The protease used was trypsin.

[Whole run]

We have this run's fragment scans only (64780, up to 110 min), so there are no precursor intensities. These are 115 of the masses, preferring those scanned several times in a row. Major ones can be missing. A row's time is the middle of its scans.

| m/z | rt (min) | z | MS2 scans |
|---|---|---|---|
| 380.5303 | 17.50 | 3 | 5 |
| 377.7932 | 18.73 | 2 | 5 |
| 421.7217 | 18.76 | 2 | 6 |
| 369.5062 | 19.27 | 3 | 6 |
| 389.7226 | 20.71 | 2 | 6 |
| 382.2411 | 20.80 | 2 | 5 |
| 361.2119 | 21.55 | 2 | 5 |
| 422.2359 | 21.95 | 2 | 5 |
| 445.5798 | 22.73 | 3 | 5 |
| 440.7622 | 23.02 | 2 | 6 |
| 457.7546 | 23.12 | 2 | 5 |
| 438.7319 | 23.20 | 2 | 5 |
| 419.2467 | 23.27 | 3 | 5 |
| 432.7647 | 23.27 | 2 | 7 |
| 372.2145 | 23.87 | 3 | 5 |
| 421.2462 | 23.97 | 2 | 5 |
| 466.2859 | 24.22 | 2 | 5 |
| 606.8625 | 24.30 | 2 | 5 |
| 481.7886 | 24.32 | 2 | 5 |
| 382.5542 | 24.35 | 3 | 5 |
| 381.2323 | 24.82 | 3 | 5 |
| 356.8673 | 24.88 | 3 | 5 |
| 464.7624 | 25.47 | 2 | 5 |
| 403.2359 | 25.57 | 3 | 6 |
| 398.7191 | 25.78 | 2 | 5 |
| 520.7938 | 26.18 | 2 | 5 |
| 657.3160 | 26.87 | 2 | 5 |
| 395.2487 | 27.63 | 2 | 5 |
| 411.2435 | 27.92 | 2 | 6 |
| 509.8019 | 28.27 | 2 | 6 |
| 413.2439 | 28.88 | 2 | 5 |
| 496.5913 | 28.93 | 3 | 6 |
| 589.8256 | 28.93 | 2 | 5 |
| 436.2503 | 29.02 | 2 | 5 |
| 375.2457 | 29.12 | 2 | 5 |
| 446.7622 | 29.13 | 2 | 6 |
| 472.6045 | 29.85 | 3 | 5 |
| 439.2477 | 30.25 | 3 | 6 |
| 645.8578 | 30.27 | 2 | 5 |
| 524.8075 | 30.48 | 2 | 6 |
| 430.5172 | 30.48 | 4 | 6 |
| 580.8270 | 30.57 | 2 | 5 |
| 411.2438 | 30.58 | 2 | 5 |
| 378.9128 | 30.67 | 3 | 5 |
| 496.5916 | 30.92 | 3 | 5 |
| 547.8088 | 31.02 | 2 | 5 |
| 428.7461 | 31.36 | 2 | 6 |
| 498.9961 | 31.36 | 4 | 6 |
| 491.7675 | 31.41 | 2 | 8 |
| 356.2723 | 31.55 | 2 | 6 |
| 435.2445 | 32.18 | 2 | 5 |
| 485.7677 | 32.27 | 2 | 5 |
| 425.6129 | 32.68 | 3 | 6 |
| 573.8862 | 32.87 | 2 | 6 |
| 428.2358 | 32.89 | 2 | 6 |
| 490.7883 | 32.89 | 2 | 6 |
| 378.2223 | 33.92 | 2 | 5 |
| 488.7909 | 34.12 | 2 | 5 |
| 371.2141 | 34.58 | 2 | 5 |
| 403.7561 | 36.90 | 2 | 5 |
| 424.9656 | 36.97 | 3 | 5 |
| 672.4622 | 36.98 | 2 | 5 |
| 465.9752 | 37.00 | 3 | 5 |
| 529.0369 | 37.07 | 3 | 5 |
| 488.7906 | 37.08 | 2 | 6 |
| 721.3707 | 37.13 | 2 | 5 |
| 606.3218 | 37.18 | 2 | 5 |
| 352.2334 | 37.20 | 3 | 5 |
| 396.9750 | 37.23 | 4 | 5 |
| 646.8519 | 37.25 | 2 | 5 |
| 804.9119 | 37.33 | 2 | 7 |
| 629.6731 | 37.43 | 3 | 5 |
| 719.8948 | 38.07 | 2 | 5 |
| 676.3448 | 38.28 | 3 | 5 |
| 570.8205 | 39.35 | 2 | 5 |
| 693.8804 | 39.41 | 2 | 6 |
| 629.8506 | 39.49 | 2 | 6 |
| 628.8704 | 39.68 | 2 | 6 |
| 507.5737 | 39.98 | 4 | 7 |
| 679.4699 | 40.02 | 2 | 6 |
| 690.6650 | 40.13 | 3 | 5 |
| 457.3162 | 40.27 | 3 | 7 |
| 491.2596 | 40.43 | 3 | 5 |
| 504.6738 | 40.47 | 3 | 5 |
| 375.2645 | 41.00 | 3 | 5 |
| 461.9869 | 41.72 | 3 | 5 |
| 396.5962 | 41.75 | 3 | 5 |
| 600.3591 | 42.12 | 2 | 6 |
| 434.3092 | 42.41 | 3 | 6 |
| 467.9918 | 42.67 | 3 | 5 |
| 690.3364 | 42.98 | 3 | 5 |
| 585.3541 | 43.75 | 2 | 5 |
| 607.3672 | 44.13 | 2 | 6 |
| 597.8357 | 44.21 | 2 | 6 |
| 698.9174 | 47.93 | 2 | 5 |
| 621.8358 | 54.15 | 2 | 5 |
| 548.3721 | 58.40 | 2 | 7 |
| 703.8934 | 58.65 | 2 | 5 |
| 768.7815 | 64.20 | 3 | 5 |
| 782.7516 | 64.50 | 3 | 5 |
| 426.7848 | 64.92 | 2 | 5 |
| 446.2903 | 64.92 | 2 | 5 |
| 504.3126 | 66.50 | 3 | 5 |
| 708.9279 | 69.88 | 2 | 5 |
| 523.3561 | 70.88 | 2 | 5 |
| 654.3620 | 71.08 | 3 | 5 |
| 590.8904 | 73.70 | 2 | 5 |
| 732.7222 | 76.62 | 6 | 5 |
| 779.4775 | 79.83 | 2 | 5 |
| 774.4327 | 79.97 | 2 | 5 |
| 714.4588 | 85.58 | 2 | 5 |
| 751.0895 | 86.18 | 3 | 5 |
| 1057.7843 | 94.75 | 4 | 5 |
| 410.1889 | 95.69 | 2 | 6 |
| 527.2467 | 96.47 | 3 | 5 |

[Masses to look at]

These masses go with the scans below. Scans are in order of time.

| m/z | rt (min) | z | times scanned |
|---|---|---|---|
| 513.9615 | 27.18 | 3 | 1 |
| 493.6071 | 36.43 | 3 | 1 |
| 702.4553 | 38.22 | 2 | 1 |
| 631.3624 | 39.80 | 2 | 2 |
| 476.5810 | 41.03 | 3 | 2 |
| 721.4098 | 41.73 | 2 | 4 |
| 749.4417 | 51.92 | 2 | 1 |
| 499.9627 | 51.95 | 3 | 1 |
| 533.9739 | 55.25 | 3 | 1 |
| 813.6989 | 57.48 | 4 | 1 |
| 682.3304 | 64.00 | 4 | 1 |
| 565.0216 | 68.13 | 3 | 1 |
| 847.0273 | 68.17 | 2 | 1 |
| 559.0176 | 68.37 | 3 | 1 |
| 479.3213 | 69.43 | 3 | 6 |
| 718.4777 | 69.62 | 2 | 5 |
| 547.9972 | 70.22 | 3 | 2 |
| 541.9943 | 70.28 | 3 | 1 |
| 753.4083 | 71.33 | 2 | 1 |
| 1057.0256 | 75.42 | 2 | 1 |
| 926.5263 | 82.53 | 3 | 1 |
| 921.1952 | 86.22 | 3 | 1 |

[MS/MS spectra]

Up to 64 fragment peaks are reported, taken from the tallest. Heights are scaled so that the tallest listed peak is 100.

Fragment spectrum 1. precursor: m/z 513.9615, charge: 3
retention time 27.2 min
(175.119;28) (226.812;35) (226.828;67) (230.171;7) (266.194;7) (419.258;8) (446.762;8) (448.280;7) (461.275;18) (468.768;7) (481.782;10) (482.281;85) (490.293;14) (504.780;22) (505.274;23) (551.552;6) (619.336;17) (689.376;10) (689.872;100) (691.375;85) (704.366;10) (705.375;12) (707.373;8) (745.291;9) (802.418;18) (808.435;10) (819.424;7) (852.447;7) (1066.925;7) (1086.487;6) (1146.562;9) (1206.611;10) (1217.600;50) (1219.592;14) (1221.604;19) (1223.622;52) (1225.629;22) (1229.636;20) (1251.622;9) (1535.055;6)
Putative peptide: [+304.2071]-NAEAEK[+304.2071]NR - 80%; else something else - 20%
Labelled peaks:
175.119 → y1
419.258 → b1
461.275 → y5++
490.293 → b2
619.336 → b3

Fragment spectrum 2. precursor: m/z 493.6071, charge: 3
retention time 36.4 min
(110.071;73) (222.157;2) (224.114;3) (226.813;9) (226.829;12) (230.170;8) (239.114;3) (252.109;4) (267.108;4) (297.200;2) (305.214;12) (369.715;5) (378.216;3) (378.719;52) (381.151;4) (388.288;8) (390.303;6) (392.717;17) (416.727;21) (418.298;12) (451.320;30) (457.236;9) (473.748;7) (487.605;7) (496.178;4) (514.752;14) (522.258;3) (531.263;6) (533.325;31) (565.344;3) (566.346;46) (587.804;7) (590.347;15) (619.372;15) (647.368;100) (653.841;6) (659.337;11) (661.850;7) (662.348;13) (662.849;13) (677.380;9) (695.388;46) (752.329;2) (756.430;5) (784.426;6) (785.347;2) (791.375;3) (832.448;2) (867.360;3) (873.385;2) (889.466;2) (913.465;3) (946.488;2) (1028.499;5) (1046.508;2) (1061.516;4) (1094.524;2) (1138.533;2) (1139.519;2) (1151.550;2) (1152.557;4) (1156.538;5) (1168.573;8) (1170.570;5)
Putative peptide: [+304.2071]-IDGGHEDK[+304.2071] - 99%
Labelled peaks:
110.071 → imm(H)
239.114 → internal HE-CO
252.109 → internal GGH
267.108 → internal HE
305.214 → intact tag
381.151 → internal GGHE
390.303 → a1
392.717 → b5++
416.727 → y4++
418.298 → b1
451.320 → y1
457.236 → b6++
473.748 → y6++
487.605 → p-H2O+++
514.752 → b7++
522.258 → y7-H2O++
531.263 → y7++
533.325 → b2
566.346 → y2
590.347 → b3
619.372 → a4
647.368 → b4
677.380 → y3-H2O
695.388 → y3
756.430 → a5
784.426 → b5
832.448 → y4
889.466 → y5
913.465 → b6
946.488 → y6
1028.499 → b7
1061.516 → y7

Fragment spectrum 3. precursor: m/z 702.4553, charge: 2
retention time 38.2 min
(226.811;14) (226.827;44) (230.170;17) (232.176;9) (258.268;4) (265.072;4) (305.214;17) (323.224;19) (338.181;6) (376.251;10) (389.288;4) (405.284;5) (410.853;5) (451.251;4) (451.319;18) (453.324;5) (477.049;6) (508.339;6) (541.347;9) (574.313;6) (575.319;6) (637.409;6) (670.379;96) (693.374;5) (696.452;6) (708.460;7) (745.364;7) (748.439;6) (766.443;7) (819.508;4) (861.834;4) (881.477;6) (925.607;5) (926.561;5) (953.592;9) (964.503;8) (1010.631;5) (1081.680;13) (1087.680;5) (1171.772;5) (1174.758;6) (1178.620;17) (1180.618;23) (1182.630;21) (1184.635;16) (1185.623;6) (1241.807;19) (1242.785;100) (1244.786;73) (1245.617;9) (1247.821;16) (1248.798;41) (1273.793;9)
Putative peptide: unassigned

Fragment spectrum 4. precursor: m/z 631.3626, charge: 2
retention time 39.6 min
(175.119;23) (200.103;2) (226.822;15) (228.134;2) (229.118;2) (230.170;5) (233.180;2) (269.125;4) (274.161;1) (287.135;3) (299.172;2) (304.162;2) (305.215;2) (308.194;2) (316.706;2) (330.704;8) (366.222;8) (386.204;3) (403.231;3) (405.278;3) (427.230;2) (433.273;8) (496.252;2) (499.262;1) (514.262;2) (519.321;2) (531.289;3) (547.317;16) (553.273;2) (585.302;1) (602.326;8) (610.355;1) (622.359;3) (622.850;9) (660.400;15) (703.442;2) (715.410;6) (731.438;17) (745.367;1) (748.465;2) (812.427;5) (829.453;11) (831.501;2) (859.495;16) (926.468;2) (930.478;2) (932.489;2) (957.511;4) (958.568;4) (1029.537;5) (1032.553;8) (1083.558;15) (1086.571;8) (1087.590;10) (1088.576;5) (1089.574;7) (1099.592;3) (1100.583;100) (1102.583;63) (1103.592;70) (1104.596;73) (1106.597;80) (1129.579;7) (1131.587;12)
Putative peptide: [+304.2071]-QNLAQVER - 99%
Labelled peaks:
175.119 → y1
287.135 → y2-NH3
299.172 → internal NLA
304.162 → y2
305.215 → intact tag
386.204 → y3-NH3
403.231 → y3
405.278 → a1
427.230 → internal NLAQ
433.273 → b1
514.262 → y4-NH3
519.321 → a2
531.289 → y4
547.317 → b2
585.302 → y5-NH3
602.326 → y5
622.359 → p-H2O++
622.850 → p-NH3++
660.400 → b3
703.442 → a4
715.410 → y6
731.438 → b4
812.427 → y7-NH3
829.453 → y7
831.501 → a5
859.495 → b5
958.568 → b6

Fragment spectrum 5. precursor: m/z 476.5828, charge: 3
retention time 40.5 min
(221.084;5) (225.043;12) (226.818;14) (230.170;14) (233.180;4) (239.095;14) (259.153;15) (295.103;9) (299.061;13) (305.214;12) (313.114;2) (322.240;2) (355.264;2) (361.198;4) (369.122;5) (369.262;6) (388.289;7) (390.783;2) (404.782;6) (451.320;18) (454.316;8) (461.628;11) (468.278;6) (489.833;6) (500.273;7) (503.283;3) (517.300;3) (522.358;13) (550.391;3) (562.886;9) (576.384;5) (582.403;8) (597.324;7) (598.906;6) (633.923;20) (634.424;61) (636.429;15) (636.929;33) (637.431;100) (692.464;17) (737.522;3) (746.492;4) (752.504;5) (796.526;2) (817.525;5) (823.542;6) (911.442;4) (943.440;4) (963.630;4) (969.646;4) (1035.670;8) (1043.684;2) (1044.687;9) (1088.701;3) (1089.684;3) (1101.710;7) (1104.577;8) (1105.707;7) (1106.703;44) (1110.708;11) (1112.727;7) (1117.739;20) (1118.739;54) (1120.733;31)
Putative peptide: [+304.2071]-YEQADWRR - 80%; else something else - 20%
Labelled peaks:
259.153 → y3++
305.214 → intact tag
468.278 → b1
500.273 → y3-NH3
517.300 → y3
597.324 → b2
911.442 → b5
943.440 → y7-NH3

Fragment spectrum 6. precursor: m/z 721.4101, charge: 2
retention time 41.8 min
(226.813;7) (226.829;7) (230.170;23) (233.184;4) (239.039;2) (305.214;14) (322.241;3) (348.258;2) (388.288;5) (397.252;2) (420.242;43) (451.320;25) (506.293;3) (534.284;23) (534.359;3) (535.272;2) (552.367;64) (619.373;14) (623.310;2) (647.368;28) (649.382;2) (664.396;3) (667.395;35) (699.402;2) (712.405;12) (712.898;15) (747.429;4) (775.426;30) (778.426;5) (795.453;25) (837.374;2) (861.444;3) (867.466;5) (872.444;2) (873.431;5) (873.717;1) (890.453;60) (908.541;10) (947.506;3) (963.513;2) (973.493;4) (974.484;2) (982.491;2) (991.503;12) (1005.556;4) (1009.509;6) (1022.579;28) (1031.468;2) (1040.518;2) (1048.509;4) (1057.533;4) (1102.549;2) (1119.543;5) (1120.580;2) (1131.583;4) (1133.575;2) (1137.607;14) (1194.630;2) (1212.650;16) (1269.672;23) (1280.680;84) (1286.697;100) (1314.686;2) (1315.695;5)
Putative peptide: [+304.2071]-N[+0.9840]NLQDTK[+304.2071] - 99%
Labelled peaks:
305.214 → intact tag
420.242 → b1
451.320 → y1
506.293 → a2
534.284 → b2
534.359 → y2-H2O
552.367 → y2
619.373 → a3
647.368 → b3
649.382 → y3-H2O
667.395 → y3
712.405 → p-H2O++
712.898 → p-NH3++
747.429 → a4
775.426 → b4
778.426 → y4-NH3
795.453 → y4
872.444 → b5-H2O
873.431 → b5-NH3
890.453 → b5
908.541 → y5
973.493 → b6-H2O
991.503 → b6
1005.556 → y6-NH3
1022.579 → y6

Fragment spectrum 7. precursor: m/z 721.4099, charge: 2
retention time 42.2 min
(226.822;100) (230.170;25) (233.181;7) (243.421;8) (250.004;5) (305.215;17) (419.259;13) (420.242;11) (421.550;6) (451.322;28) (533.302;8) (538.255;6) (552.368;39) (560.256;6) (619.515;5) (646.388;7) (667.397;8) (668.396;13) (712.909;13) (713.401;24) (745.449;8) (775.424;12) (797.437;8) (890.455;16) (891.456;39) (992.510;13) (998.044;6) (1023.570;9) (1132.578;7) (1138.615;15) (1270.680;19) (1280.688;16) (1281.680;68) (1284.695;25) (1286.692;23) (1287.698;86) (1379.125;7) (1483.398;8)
The same precursor as scan 6 and at about the same time. A modification may sit on another residue here, which would move the fragments between the two sites. The peaks in common include scan 6's b4, b5, y1, y2 and y3.
Putative peptide: [+304.2071]-NNLQ[+0.9840]DTK[+304.2071] - 99%
Labelled peaks:
305.215 → intact tag
419.259 → b1
451.322 → y1
533.302 → b2
552.368 → y2
646.388 → b3
667.397 → y3
775.424 → b4
890.455 → b5
1023.570 → y6

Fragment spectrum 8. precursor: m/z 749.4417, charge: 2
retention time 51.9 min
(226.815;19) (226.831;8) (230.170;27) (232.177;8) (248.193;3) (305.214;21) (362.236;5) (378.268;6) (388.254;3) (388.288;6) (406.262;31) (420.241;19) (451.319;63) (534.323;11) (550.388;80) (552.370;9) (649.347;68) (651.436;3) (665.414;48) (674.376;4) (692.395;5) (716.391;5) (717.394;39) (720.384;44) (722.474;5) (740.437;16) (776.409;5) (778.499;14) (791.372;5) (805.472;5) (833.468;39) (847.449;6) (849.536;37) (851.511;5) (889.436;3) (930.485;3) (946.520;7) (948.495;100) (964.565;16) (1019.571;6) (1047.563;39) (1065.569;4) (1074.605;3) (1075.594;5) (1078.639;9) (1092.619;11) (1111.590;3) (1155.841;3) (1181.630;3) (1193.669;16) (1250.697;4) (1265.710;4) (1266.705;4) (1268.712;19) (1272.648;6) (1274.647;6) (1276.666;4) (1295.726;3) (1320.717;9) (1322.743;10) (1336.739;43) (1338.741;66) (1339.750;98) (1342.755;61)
Putative peptide: [+304.2071]-TQDAIDVK[+304.2071] - 99%
Labelled peaks:
305.214 → intact tag
378.268 → a1
406.262 → b1
451.319 → y1
534.323 → b2
550.388 → y2
649.347 → b3
665.414 → y3
720.384 → b4
740.437 → p-H2O++
778.499 → y4
805.472 → a5
833.468 → b5
849.536 → y5
930.485 → b6-H2O
948.495 → b6
964.565 → y6
1019.571 → a7
1047.563 → b7
1074.605 → y7-H2O
1075.594 → y7-NH3
1092.619 → y7

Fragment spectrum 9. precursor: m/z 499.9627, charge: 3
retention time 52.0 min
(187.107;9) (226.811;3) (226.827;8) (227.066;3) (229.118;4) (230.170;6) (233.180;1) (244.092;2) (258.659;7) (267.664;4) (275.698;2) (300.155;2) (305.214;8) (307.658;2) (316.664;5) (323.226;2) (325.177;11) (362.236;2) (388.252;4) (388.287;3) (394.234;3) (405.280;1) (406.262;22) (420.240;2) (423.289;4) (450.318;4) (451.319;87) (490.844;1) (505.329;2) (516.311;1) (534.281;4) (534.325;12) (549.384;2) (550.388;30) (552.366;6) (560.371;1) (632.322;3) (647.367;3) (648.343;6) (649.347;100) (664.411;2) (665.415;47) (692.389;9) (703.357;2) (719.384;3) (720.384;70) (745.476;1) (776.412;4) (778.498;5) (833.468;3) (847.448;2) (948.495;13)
Same neutral mass as scan 8, in a different charge state and at about the same time. The peaks in common include that scan's b3, b4, b5, b6, y1, y2, y3 and y4.
Putative peptide: [+304.2071]-TQDAIDVK[+304.2071] - 99%
Labelled peaks:
229.118 → internal ID
244.092 → internal QD
275.698 → y2++
300.155 → internal DAI
305.214 → intact tag
406.262 → b1
451.319 → y1
516.311 → b2-H2O
534.325 → b2
550.388 → y2
632.322 → b3-NH3
649.347 → b3
665.415 → y3
692.389 → a4
703.357 → b4-NH3
720.384 → b4
778.498 → y4
833.468 → b5
948.495 → b6

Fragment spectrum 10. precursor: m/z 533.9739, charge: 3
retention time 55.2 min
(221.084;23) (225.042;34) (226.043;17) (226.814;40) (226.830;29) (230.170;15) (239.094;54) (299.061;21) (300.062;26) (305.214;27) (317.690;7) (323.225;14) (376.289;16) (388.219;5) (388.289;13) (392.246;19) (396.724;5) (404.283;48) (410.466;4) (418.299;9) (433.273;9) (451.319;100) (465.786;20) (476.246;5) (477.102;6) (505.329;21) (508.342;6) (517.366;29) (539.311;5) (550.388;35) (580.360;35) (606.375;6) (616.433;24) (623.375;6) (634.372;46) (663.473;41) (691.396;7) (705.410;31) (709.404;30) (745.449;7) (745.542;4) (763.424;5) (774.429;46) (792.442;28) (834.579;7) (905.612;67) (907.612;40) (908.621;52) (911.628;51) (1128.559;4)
Putative peptide: [+304.2071]-SLEASVEEK[+304.2071] - 99%
Labelled peaks:
305.214 → intact tag
392.246 → b1
451.319 → y1
505.329 → b2
580.360 → y2
606.375 → a3
634.372 → b3
691.396 → y3-H2O
705.410 → b4
709.404 → y3
774.429 → b5-H2O
792.442 → b5

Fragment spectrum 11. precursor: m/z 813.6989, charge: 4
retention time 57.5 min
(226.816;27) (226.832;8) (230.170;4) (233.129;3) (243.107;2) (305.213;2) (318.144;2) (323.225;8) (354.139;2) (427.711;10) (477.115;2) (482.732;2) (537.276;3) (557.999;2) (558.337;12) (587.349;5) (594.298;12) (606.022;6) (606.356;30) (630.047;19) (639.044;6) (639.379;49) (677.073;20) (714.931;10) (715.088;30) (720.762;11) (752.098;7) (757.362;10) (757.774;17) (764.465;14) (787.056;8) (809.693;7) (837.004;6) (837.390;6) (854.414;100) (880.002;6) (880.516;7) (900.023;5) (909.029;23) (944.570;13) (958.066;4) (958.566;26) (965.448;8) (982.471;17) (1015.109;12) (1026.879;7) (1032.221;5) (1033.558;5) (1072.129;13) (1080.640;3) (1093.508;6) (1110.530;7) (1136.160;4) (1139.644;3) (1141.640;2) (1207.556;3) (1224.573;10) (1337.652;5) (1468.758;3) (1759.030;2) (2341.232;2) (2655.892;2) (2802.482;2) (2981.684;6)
Putative peptide: unknown

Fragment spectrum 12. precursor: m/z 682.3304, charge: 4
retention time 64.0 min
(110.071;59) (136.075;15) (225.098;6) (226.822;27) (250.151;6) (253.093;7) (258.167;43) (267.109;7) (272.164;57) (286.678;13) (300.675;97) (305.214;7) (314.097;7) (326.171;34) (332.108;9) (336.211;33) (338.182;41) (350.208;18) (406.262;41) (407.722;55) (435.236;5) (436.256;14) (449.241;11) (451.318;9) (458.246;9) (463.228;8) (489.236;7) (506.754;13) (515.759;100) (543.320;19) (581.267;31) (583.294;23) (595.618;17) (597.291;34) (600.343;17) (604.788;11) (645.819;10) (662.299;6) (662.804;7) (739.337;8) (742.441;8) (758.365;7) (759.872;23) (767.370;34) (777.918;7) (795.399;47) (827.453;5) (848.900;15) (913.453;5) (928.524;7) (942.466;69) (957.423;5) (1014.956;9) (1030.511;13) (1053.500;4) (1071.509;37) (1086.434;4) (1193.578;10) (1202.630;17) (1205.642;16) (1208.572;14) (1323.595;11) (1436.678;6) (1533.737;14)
Putative peptide: [+304.2071]-THGVDTDYPLDHEFITGGEYR - 99%
Labelled peaks:
110.071 → imm(H)
136.075 → imm(Y)
225.098 → internal DH-CO
253.093 → internal DH
267.109 → internal HE
272.164 → b2++
300.675 → b3++
305.214 → intact tag
314.097 → internal DTD-H2O
326.171 → internal PLD
332.108 → internal DTD
338.182 → y2
350.208 → b4++
406.262 → b1
407.722 → b5++
449.241 → b6-H2O++
458.246 → b6++
463.228 → y8-NH3++
489.236 → internal DYPL
506.754 → b7-H2O++
515.759 → b7++
543.320 → b2
581.267 → y5
595.618 → b13+++
597.291 → b8++
600.343 → b3
604.788 → y10++
645.819 → b9++
662.299 → y11++
662.804 → y11++ iso1
739.337 → internal PLDHEF
758.365 → y13-H2O++
759.872 → b11++
767.370 → y13++
795.399 → y7
848.900 → y14++
942.466 → y8
1030.511 → b7
1053.500 → y9-H2O
1071.509 → y9
1193.578 → b8
1208.572 → y10
1323.595 → y11
1436.678 → y12
1533.737 → y13

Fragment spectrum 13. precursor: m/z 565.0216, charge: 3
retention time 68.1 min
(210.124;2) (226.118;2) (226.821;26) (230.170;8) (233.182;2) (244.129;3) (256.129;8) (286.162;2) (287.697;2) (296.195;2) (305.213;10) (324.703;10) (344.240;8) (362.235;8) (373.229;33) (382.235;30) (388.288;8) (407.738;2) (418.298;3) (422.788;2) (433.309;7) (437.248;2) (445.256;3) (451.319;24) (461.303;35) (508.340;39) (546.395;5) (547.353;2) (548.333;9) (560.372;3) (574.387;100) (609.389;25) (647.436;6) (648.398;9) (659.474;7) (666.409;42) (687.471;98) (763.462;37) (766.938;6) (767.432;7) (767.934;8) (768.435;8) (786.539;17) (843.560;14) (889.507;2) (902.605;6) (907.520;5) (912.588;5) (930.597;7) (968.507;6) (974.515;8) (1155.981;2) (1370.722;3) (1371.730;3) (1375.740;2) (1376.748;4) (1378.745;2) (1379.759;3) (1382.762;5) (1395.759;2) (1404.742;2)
Putative peptide: [+304.2071]-GVLLVGSPGTGK[+304.2071] - 99%
Labelled peaks:
226.118 → internal VGS-H2O
244.129 → internal VGS
256.129 → internal PGT
296.195 → y3-H2O++
305.213 → intact tag
324.703 → y4-H2O++
362.235 → b1
373.229 → y5-H2O++
382.235 → y5++
433.309 → a2
445.256 → y7-H2O++
451.319 → y1
461.303 → b2
508.340 → y2
546.395 → a3
574.387 → b3
609.389 → y3
648.398 → y4-H2O
659.474 → a4
666.409 → y4
687.471 → b4
763.462 → y5
786.539 → b5
843.560 → b6
889.507 → y7-H2O
907.520 → y7
912.588 → b7-H2O
930.597 → b7

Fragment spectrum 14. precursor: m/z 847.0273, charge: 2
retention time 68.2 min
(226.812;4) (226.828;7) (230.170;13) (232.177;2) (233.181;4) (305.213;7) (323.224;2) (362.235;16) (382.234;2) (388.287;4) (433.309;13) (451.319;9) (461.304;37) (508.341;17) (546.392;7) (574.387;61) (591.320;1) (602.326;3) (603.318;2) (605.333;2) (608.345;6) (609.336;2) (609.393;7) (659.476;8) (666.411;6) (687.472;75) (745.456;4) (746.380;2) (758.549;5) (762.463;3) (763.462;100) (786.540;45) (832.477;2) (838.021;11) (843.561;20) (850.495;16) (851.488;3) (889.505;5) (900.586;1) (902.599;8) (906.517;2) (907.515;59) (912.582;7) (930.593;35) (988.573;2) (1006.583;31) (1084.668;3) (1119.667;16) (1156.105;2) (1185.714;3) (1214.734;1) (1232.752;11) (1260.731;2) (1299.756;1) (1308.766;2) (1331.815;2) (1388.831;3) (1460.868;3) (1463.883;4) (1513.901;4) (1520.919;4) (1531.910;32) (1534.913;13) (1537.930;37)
Same neutral mass as scan 13, in a different charge state and at about the same time. Recurring here: scan 13's b6, b7, y1, y2, y3, y4, y5 and y7.
Putative peptide: [+304.2071]-GVLLVGSPGTGK[+304.2071] - 99%
Labelled peaks:
305.213 → intact tag
362.235 → b1
433.309 → a2
451.319 → y1
461.304 → b2
508.341 → y2
546.392 → a3
574.387 → b3
609.393 → y3
659.476 → a4
666.411 → y4
687.472 → b4
745.456 → y5-H2O
758.549 → a5
763.462 → y5
786.540 → b5
832.477 → y6-H2O
838.021 → p-H2O++
843.561 → b6
850.495 → y6
889.505 → y7-H2O
902.599 → a7
907.515 → y7
912.582 → b7-H2O
930.593 → b7
988.573 → y8-H2O
1006.583 → y8
1084.668 → b9
1119.667 → y9
1185.714 → b10
1214.734 → y10-H2O
1232.752 → y10
1331.815 → y11

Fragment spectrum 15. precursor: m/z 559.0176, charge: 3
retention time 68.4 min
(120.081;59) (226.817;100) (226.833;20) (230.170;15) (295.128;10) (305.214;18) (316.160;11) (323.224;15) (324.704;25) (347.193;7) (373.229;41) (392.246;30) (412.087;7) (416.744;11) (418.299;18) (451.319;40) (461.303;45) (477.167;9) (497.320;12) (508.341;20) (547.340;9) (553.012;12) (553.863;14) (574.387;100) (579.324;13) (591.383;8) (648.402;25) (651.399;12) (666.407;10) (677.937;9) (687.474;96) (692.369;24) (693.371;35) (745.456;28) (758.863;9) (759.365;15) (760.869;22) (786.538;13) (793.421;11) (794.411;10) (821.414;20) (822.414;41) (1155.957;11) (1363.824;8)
Relative to scan 14, the neutral mass is about 18.01 Da lighter. The peaks in common include scan 14's b2, b3, b4, b5, y1 and y2. Moved by the same mass: scan 14's y3 to 591.383, y4 to 648.402, y5 to 745.456.
Putative peptide: [+304.2071]-GVLLVGSPGT[-18.0106]GK[+304.2071] - 90%
Labelled peaks:
305.214 → intact tag
324.704 → y4++
373.229 → y5++
416.744 → y6++
451.319 → y1
461.303 → b2
508.341 → y2
553.012 → p-H2O+++
574.387 → b3
591.383 → y3
648.402 → y4
687.474 → b4
745.456 → y5
786.538 → b5

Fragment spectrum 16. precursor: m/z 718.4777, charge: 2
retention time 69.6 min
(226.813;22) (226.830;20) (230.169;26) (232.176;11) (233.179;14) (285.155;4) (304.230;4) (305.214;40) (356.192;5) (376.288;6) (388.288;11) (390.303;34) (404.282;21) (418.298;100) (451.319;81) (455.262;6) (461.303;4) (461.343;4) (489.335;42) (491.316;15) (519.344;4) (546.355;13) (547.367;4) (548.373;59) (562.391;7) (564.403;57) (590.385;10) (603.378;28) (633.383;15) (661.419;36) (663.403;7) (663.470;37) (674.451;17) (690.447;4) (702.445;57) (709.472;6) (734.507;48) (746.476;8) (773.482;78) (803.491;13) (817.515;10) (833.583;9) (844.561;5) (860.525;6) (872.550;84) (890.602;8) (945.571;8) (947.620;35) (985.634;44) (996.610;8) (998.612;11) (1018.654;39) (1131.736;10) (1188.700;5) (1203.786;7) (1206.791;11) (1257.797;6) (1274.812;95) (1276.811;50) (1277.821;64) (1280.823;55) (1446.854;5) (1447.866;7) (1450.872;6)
Putative peptide: [+304.2071]-LAGGVAVIK[+304.2071] - 99%
Labelled peaks:
285.155 → internal AGGV
305.214 → intact tag
390.303 → a1
418.298 → b1
451.319 → y1
461.343 → a2
489.335 → b2
546.355 → b3
564.403 → y2
603.378 → b4
663.470 → y3
674.451 → a5
702.445 → b5
709.472 → p-H2O++
734.507 → y4
773.482 → b6
833.583 → y5
844.561 → a7
872.550 → b7
890.602 → y6
947.620 → y7
985.634 → b8
1018.654 → y8

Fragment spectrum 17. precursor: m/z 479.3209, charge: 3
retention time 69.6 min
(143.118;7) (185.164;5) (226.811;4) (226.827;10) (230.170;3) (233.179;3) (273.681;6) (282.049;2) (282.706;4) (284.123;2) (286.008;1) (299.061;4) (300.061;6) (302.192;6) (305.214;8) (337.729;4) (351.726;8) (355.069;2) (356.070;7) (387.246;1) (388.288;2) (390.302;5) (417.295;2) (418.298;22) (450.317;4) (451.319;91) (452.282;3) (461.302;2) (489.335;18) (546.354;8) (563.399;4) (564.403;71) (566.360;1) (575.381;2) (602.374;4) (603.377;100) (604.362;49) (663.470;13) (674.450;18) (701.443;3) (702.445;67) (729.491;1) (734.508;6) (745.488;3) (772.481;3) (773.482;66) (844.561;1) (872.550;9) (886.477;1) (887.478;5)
The same neutral mass as scan 16, at another charge and at about the same time. Recurring here: that scan's b4, b5, b6, b7, y1, y2, y3 and y4.
Putative peptide: [+304.2071]-LAGGVAVIK[+304.2071] - 99%
Labelled peaks:
282.706 → y2++
305.214 → intact tag
390.302 → a1
417.295 → y5++
418.298 → b1
451.319 → y1
489.335 → b2
546.354 → b3
564.403 → y2
575.381 → a4
603.377 → b4
663.470 → y3
674.450 → a5
702.445 → b5
734.508 → y4
745.488 → a6
773.482 → b6
844.561 → a7
872.550 → b7

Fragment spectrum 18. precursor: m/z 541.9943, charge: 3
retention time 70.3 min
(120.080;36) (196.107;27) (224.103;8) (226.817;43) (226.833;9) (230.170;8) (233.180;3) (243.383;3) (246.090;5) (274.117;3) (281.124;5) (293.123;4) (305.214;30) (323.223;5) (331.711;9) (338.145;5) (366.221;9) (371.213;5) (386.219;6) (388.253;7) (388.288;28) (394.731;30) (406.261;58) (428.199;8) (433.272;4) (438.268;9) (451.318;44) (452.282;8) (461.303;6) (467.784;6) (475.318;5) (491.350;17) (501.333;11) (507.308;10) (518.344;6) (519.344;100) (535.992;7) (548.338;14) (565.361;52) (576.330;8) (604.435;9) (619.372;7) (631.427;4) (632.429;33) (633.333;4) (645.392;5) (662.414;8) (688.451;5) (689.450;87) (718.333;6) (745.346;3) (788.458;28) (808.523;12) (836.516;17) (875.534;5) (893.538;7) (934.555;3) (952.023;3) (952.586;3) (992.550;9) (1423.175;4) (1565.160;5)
Putative peptide: [+304.2071]-TIIGFGS[-18.0106]PNK[+304.2071] - 90%
Labelled peaks:
120.080 → imm(F)
224.103 → internal GS[-18.0106]P
274.117 → internal FGS[-18.0106]
281.124 → internal S[-18.0106]PN
305.214 → intact tag
331.711 → y3++
338.145 → internal GS[-18.0106]PN
366.221 → y4++
386.219 → y5-NH3++
394.731 → y5++
406.261 → b1
451.318 → y1
491.350 → a2
501.333 → b2-H2O
519.344 → b2
535.992 → p-H2O+++
548.338 → y2-NH3
565.361 → y2
604.435 → a3
632.429 → b3
645.392 → y3-NH3
662.414 → y3
689.450 → b4
788.458 → y5
808.523 → a5
836.516 → b5
875.534 → b6-H2O
893.538 → b6
992.550 → y7

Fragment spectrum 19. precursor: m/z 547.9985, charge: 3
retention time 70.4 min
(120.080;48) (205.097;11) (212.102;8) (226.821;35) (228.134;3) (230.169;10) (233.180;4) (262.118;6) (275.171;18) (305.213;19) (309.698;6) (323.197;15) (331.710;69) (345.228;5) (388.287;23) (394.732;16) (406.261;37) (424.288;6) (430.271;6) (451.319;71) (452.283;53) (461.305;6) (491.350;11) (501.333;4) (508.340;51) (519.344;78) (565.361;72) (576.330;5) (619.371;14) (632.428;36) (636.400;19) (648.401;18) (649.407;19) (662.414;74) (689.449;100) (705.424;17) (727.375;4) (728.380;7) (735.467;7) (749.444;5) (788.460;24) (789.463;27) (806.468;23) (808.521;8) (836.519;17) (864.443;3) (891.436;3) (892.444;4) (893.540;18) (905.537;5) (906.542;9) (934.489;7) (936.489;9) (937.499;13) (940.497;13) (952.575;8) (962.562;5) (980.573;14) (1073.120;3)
Compared with scan 18, the neutral mass is about 18.01 Da heavier. The peaks in common include that scan's b3, b4, b5, b6, y1, y2, y3 and y3++. Shifted by that mass: that scan's y5 to 806.468.
Putative peptide: [+304.2071]-TIIGFGSPNK[+304.2071] - 99%
Labelled peaks:
120.080 → imm(F)
205.097 → internal GF
212.102 → internal PN
262.118 → internal GFG
305.213 → intact tag
323.197 → y3-NH3++
331.710 → y3++
394.732 → y5-H2O++
406.261 → b1
451.319 → y1
491.350 → a2
501.333 → b2-H2O
519.344 → b2
565.361 → y2
632.428 → b3
662.414 → y3
689.449 → b4
749.444 → y4
788.460 → y5-H2O
806.468 → y5
808.521 → a5
836.519 → b5
893.540 → b6
952.575 → a7
962.562 → b7-H2O
980.573 → b7
Looks chimeric with: [+304.2071]-FPVGTVVQGK[+304.2071] (3+), giving y2 508.340, y3 636.400, b3 648.401, b4 705.424, y4 735.467, b6 905.537

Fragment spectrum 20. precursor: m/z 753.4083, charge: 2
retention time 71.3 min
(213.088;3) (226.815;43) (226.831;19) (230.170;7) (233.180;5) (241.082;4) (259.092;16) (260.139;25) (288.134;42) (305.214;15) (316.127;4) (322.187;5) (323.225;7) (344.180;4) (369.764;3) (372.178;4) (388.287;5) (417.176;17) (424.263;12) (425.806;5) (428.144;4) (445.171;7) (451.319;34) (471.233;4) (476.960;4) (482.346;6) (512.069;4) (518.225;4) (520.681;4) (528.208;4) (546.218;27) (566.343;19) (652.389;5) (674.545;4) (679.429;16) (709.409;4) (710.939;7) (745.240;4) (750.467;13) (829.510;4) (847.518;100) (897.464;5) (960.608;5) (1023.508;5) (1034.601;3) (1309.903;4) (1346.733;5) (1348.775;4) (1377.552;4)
Putative peptide: TWEEIPALDK[+304.2071] - 99%
Labelled peaks:
241.082 → internal EE-H2O
259.092 → internal EE
260.139 → a2
288.134 → b2
305.214 → intact tag
316.127 → internal WE
372.178 → internal EEI
417.176 → b3
424.263 → y5++
445.171 → internal WEE
451.319 → y1
518.225 → a4
528.208 → b4-H2O
546.218 → b4
566.343 → y2
679.429 → y3
750.467 → y4
829.510 → y5-H2O
847.518 → y5
960.608 → y6

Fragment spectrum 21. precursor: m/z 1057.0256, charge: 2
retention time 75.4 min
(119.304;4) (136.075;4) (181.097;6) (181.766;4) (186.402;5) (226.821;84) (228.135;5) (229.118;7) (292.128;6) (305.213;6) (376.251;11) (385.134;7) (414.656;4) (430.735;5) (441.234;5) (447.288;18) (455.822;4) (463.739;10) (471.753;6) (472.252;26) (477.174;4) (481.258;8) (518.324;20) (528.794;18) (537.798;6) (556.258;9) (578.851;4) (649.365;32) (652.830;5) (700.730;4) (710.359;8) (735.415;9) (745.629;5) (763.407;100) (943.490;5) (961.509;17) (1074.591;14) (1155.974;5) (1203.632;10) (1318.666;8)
Putative peptide: [+304.2071]-AAAMNPTLEDTGYQVEV - 99%
Labelled peaks:
136.075 → imm(Y)
228.135 → internal QV
229.118 → y2-H2O
292.128 → internal YQ
305.213 → intact tag
376.251 → b1
441.234 → internal PTLE
447.288 → b2
518.324 → b3
556.258 → internal PTLED
649.365 → b4
735.415 → a5
763.407 → b5
943.490 → b7-H2O
961.509 → b7
1074.591 → b8
1203.632 → b9
1318.666 → b10

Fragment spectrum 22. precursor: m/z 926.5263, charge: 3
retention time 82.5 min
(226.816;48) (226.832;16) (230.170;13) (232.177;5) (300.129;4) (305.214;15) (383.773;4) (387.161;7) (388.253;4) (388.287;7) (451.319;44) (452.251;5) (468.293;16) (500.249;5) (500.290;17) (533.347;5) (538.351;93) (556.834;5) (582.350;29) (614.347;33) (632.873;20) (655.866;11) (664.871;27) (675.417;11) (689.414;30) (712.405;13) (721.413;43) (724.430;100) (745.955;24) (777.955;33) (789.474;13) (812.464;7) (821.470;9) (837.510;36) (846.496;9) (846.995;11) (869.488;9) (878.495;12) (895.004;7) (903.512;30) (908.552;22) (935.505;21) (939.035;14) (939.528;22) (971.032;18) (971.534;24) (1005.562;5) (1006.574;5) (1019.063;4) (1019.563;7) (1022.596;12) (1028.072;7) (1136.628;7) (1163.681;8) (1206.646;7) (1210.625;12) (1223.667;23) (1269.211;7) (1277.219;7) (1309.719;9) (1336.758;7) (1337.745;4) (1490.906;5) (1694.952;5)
Putative peptide: [+304.2071]-M[+15.9949]K[+304.2071]DIDTLISNNALWSK[+304.2071] - 99%
Labelled peaks:
300.129 → internal NNA
305.214 → intact tag
387.161 → internal SNNA
451.319 → y1
452.251 → b1
500.290 → b3++
538.351 → y2
556.834 → b4++
614.347 → b5++
655.866 → b6-H2O++
664.871 → b6++
712.405 → b7-H2O++
721.413 → b7++
724.430 → y3
777.955 → b8++
812.464 → b9-H2O++
821.470 → b9++
837.510 → y4
869.488 → b10-H2O++
878.495 → b10++
908.552 → y5
935.505 → b11++
971.032 → b12++
971.534 → b12++ iso1
1005.562 → y6-NH3
1006.574 → y6-NH3 iso1
1019.063 → b13-NH3++
1019.563 → b13-NH3++ iso1
1022.596 → y6
1136.628 → y7
1206.646 → y8-NH3
1223.667 → y8
1336.758 → y9
1490.906 → b8-CH4SO

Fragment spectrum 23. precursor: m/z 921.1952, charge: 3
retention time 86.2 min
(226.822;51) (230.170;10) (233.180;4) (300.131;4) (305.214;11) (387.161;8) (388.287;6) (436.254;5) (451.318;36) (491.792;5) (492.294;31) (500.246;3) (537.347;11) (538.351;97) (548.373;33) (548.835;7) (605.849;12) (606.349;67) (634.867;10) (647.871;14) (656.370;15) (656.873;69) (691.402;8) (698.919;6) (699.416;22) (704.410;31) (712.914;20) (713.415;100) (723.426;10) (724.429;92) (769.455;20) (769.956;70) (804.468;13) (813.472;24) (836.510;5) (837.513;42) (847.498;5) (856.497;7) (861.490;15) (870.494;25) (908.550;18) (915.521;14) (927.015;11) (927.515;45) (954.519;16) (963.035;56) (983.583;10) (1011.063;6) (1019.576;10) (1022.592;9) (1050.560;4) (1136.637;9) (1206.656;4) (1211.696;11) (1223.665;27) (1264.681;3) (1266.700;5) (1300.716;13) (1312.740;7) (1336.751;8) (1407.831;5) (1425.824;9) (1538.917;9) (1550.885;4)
Against scan 22, this peptide measures about 15.99 Da lighter. Shared peaks include that scan's y2, y3, y4, y5, y6, y7, y8 and y9. Moved by the same mass, divided by the ion's charge: that scan's b1 to 436.254, b3++ to 492.294, b4++ to 548.835, b5++ to 606.349, b6++ to 656.873.
Putative peptide: [+304.2071]-MK[+304.2071]DIDTLISNNALWSK[+304.2071] - 99%
Labelled peaks:
300.131 → internal NNA
305.214 → intact tag
387.161 → internal SNNA
436.254 → b1
451.318 → y1
492.294 → b3++
538.351 → y2
548.835 → b4++
606.349 → b5++
647.871 → b6-H2O++
656.873 → b6++
704.410 → b7-H2O++
713.415 → b7++
724.429 → y3
769.956 → b8++
804.468 → b9-H2O++
813.472 → b9++
837.513 → y4
861.490 → b10-H2O++
870.494 → b10++
908.550 → y5
915.521 → p-NH3+++
927.515 → b11++
954.519 → b12-NH3++
963.035 → b12++
983.583 → b3
1011.063 → b13-NH3++
1019.576 → b13++
1022.592 → y6
1136.637 → y7
1211.696 → b5
1223.665 → y8
1312.740 → b6
1336.751 → y9
1425.824 → b7
1538.917 → b8
1550.885 → y11

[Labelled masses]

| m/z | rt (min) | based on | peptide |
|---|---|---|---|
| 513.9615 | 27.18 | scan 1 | [+304.2071]-NAEAEK[+304.2071]NR (uncertain) |
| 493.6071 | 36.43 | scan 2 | [+304.2071]-IDGGHEDK[+304.2071] |
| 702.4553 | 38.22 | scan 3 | unknown |
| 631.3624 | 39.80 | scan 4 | [+304.2071]-QNLAQVER |
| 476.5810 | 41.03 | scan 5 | [+304.2071]-YEQADWRR (uncertain) |
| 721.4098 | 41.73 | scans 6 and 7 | [+304.2071]-N[+0.9840]NLQDTK[+304.2071] |
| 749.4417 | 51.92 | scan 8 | [+304.2071]-TQDAIDVK[+304.2071] |
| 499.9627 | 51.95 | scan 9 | [+304.2071]-TQDAIDVK[+304.2071] |
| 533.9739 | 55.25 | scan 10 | [+304.2071]-SLEASVEEK[+304.2071] |
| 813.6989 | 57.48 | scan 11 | unknown |
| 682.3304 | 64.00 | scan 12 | [+304.2071]-THGVDTDYPLDHEFITGGEYR |
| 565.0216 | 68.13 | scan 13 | [+304.2071]-GVLLVGSPGTGK[+304.2071] |
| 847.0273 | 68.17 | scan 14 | [+304.2071]-GVLLVGSPGTGK[+304.2071] |
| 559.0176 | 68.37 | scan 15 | [+304.2071]-GVLLVGSPGT[-18.0106]GK[+304.2071] |
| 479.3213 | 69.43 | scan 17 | [+304.2071]-LAGGVAVIK[+304.2071] |
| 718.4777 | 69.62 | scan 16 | [+304.2071]-LAGGVAVIK[+304.2071] |
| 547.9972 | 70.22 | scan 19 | [+304.2071]-TIIGFGSPNK[+304.2071] |
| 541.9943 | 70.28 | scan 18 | [+304.2071]-TIIGFGS[-18.0106]PNK[+304.2071] |
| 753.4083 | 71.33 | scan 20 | TWEEIPALDK[+304.2071] |
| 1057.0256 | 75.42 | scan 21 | [+304.2071]-AAAMNPTLEDTGYQVEV |
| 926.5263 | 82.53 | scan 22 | [+304.2071]-M[+15.9949]K[+304.2071]DIDTLISNNALWSK[+304.2071] |
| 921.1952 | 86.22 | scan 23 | [+304.2071]-MK[+304.2071]DIDTLISNNALWSK[+304.2071] |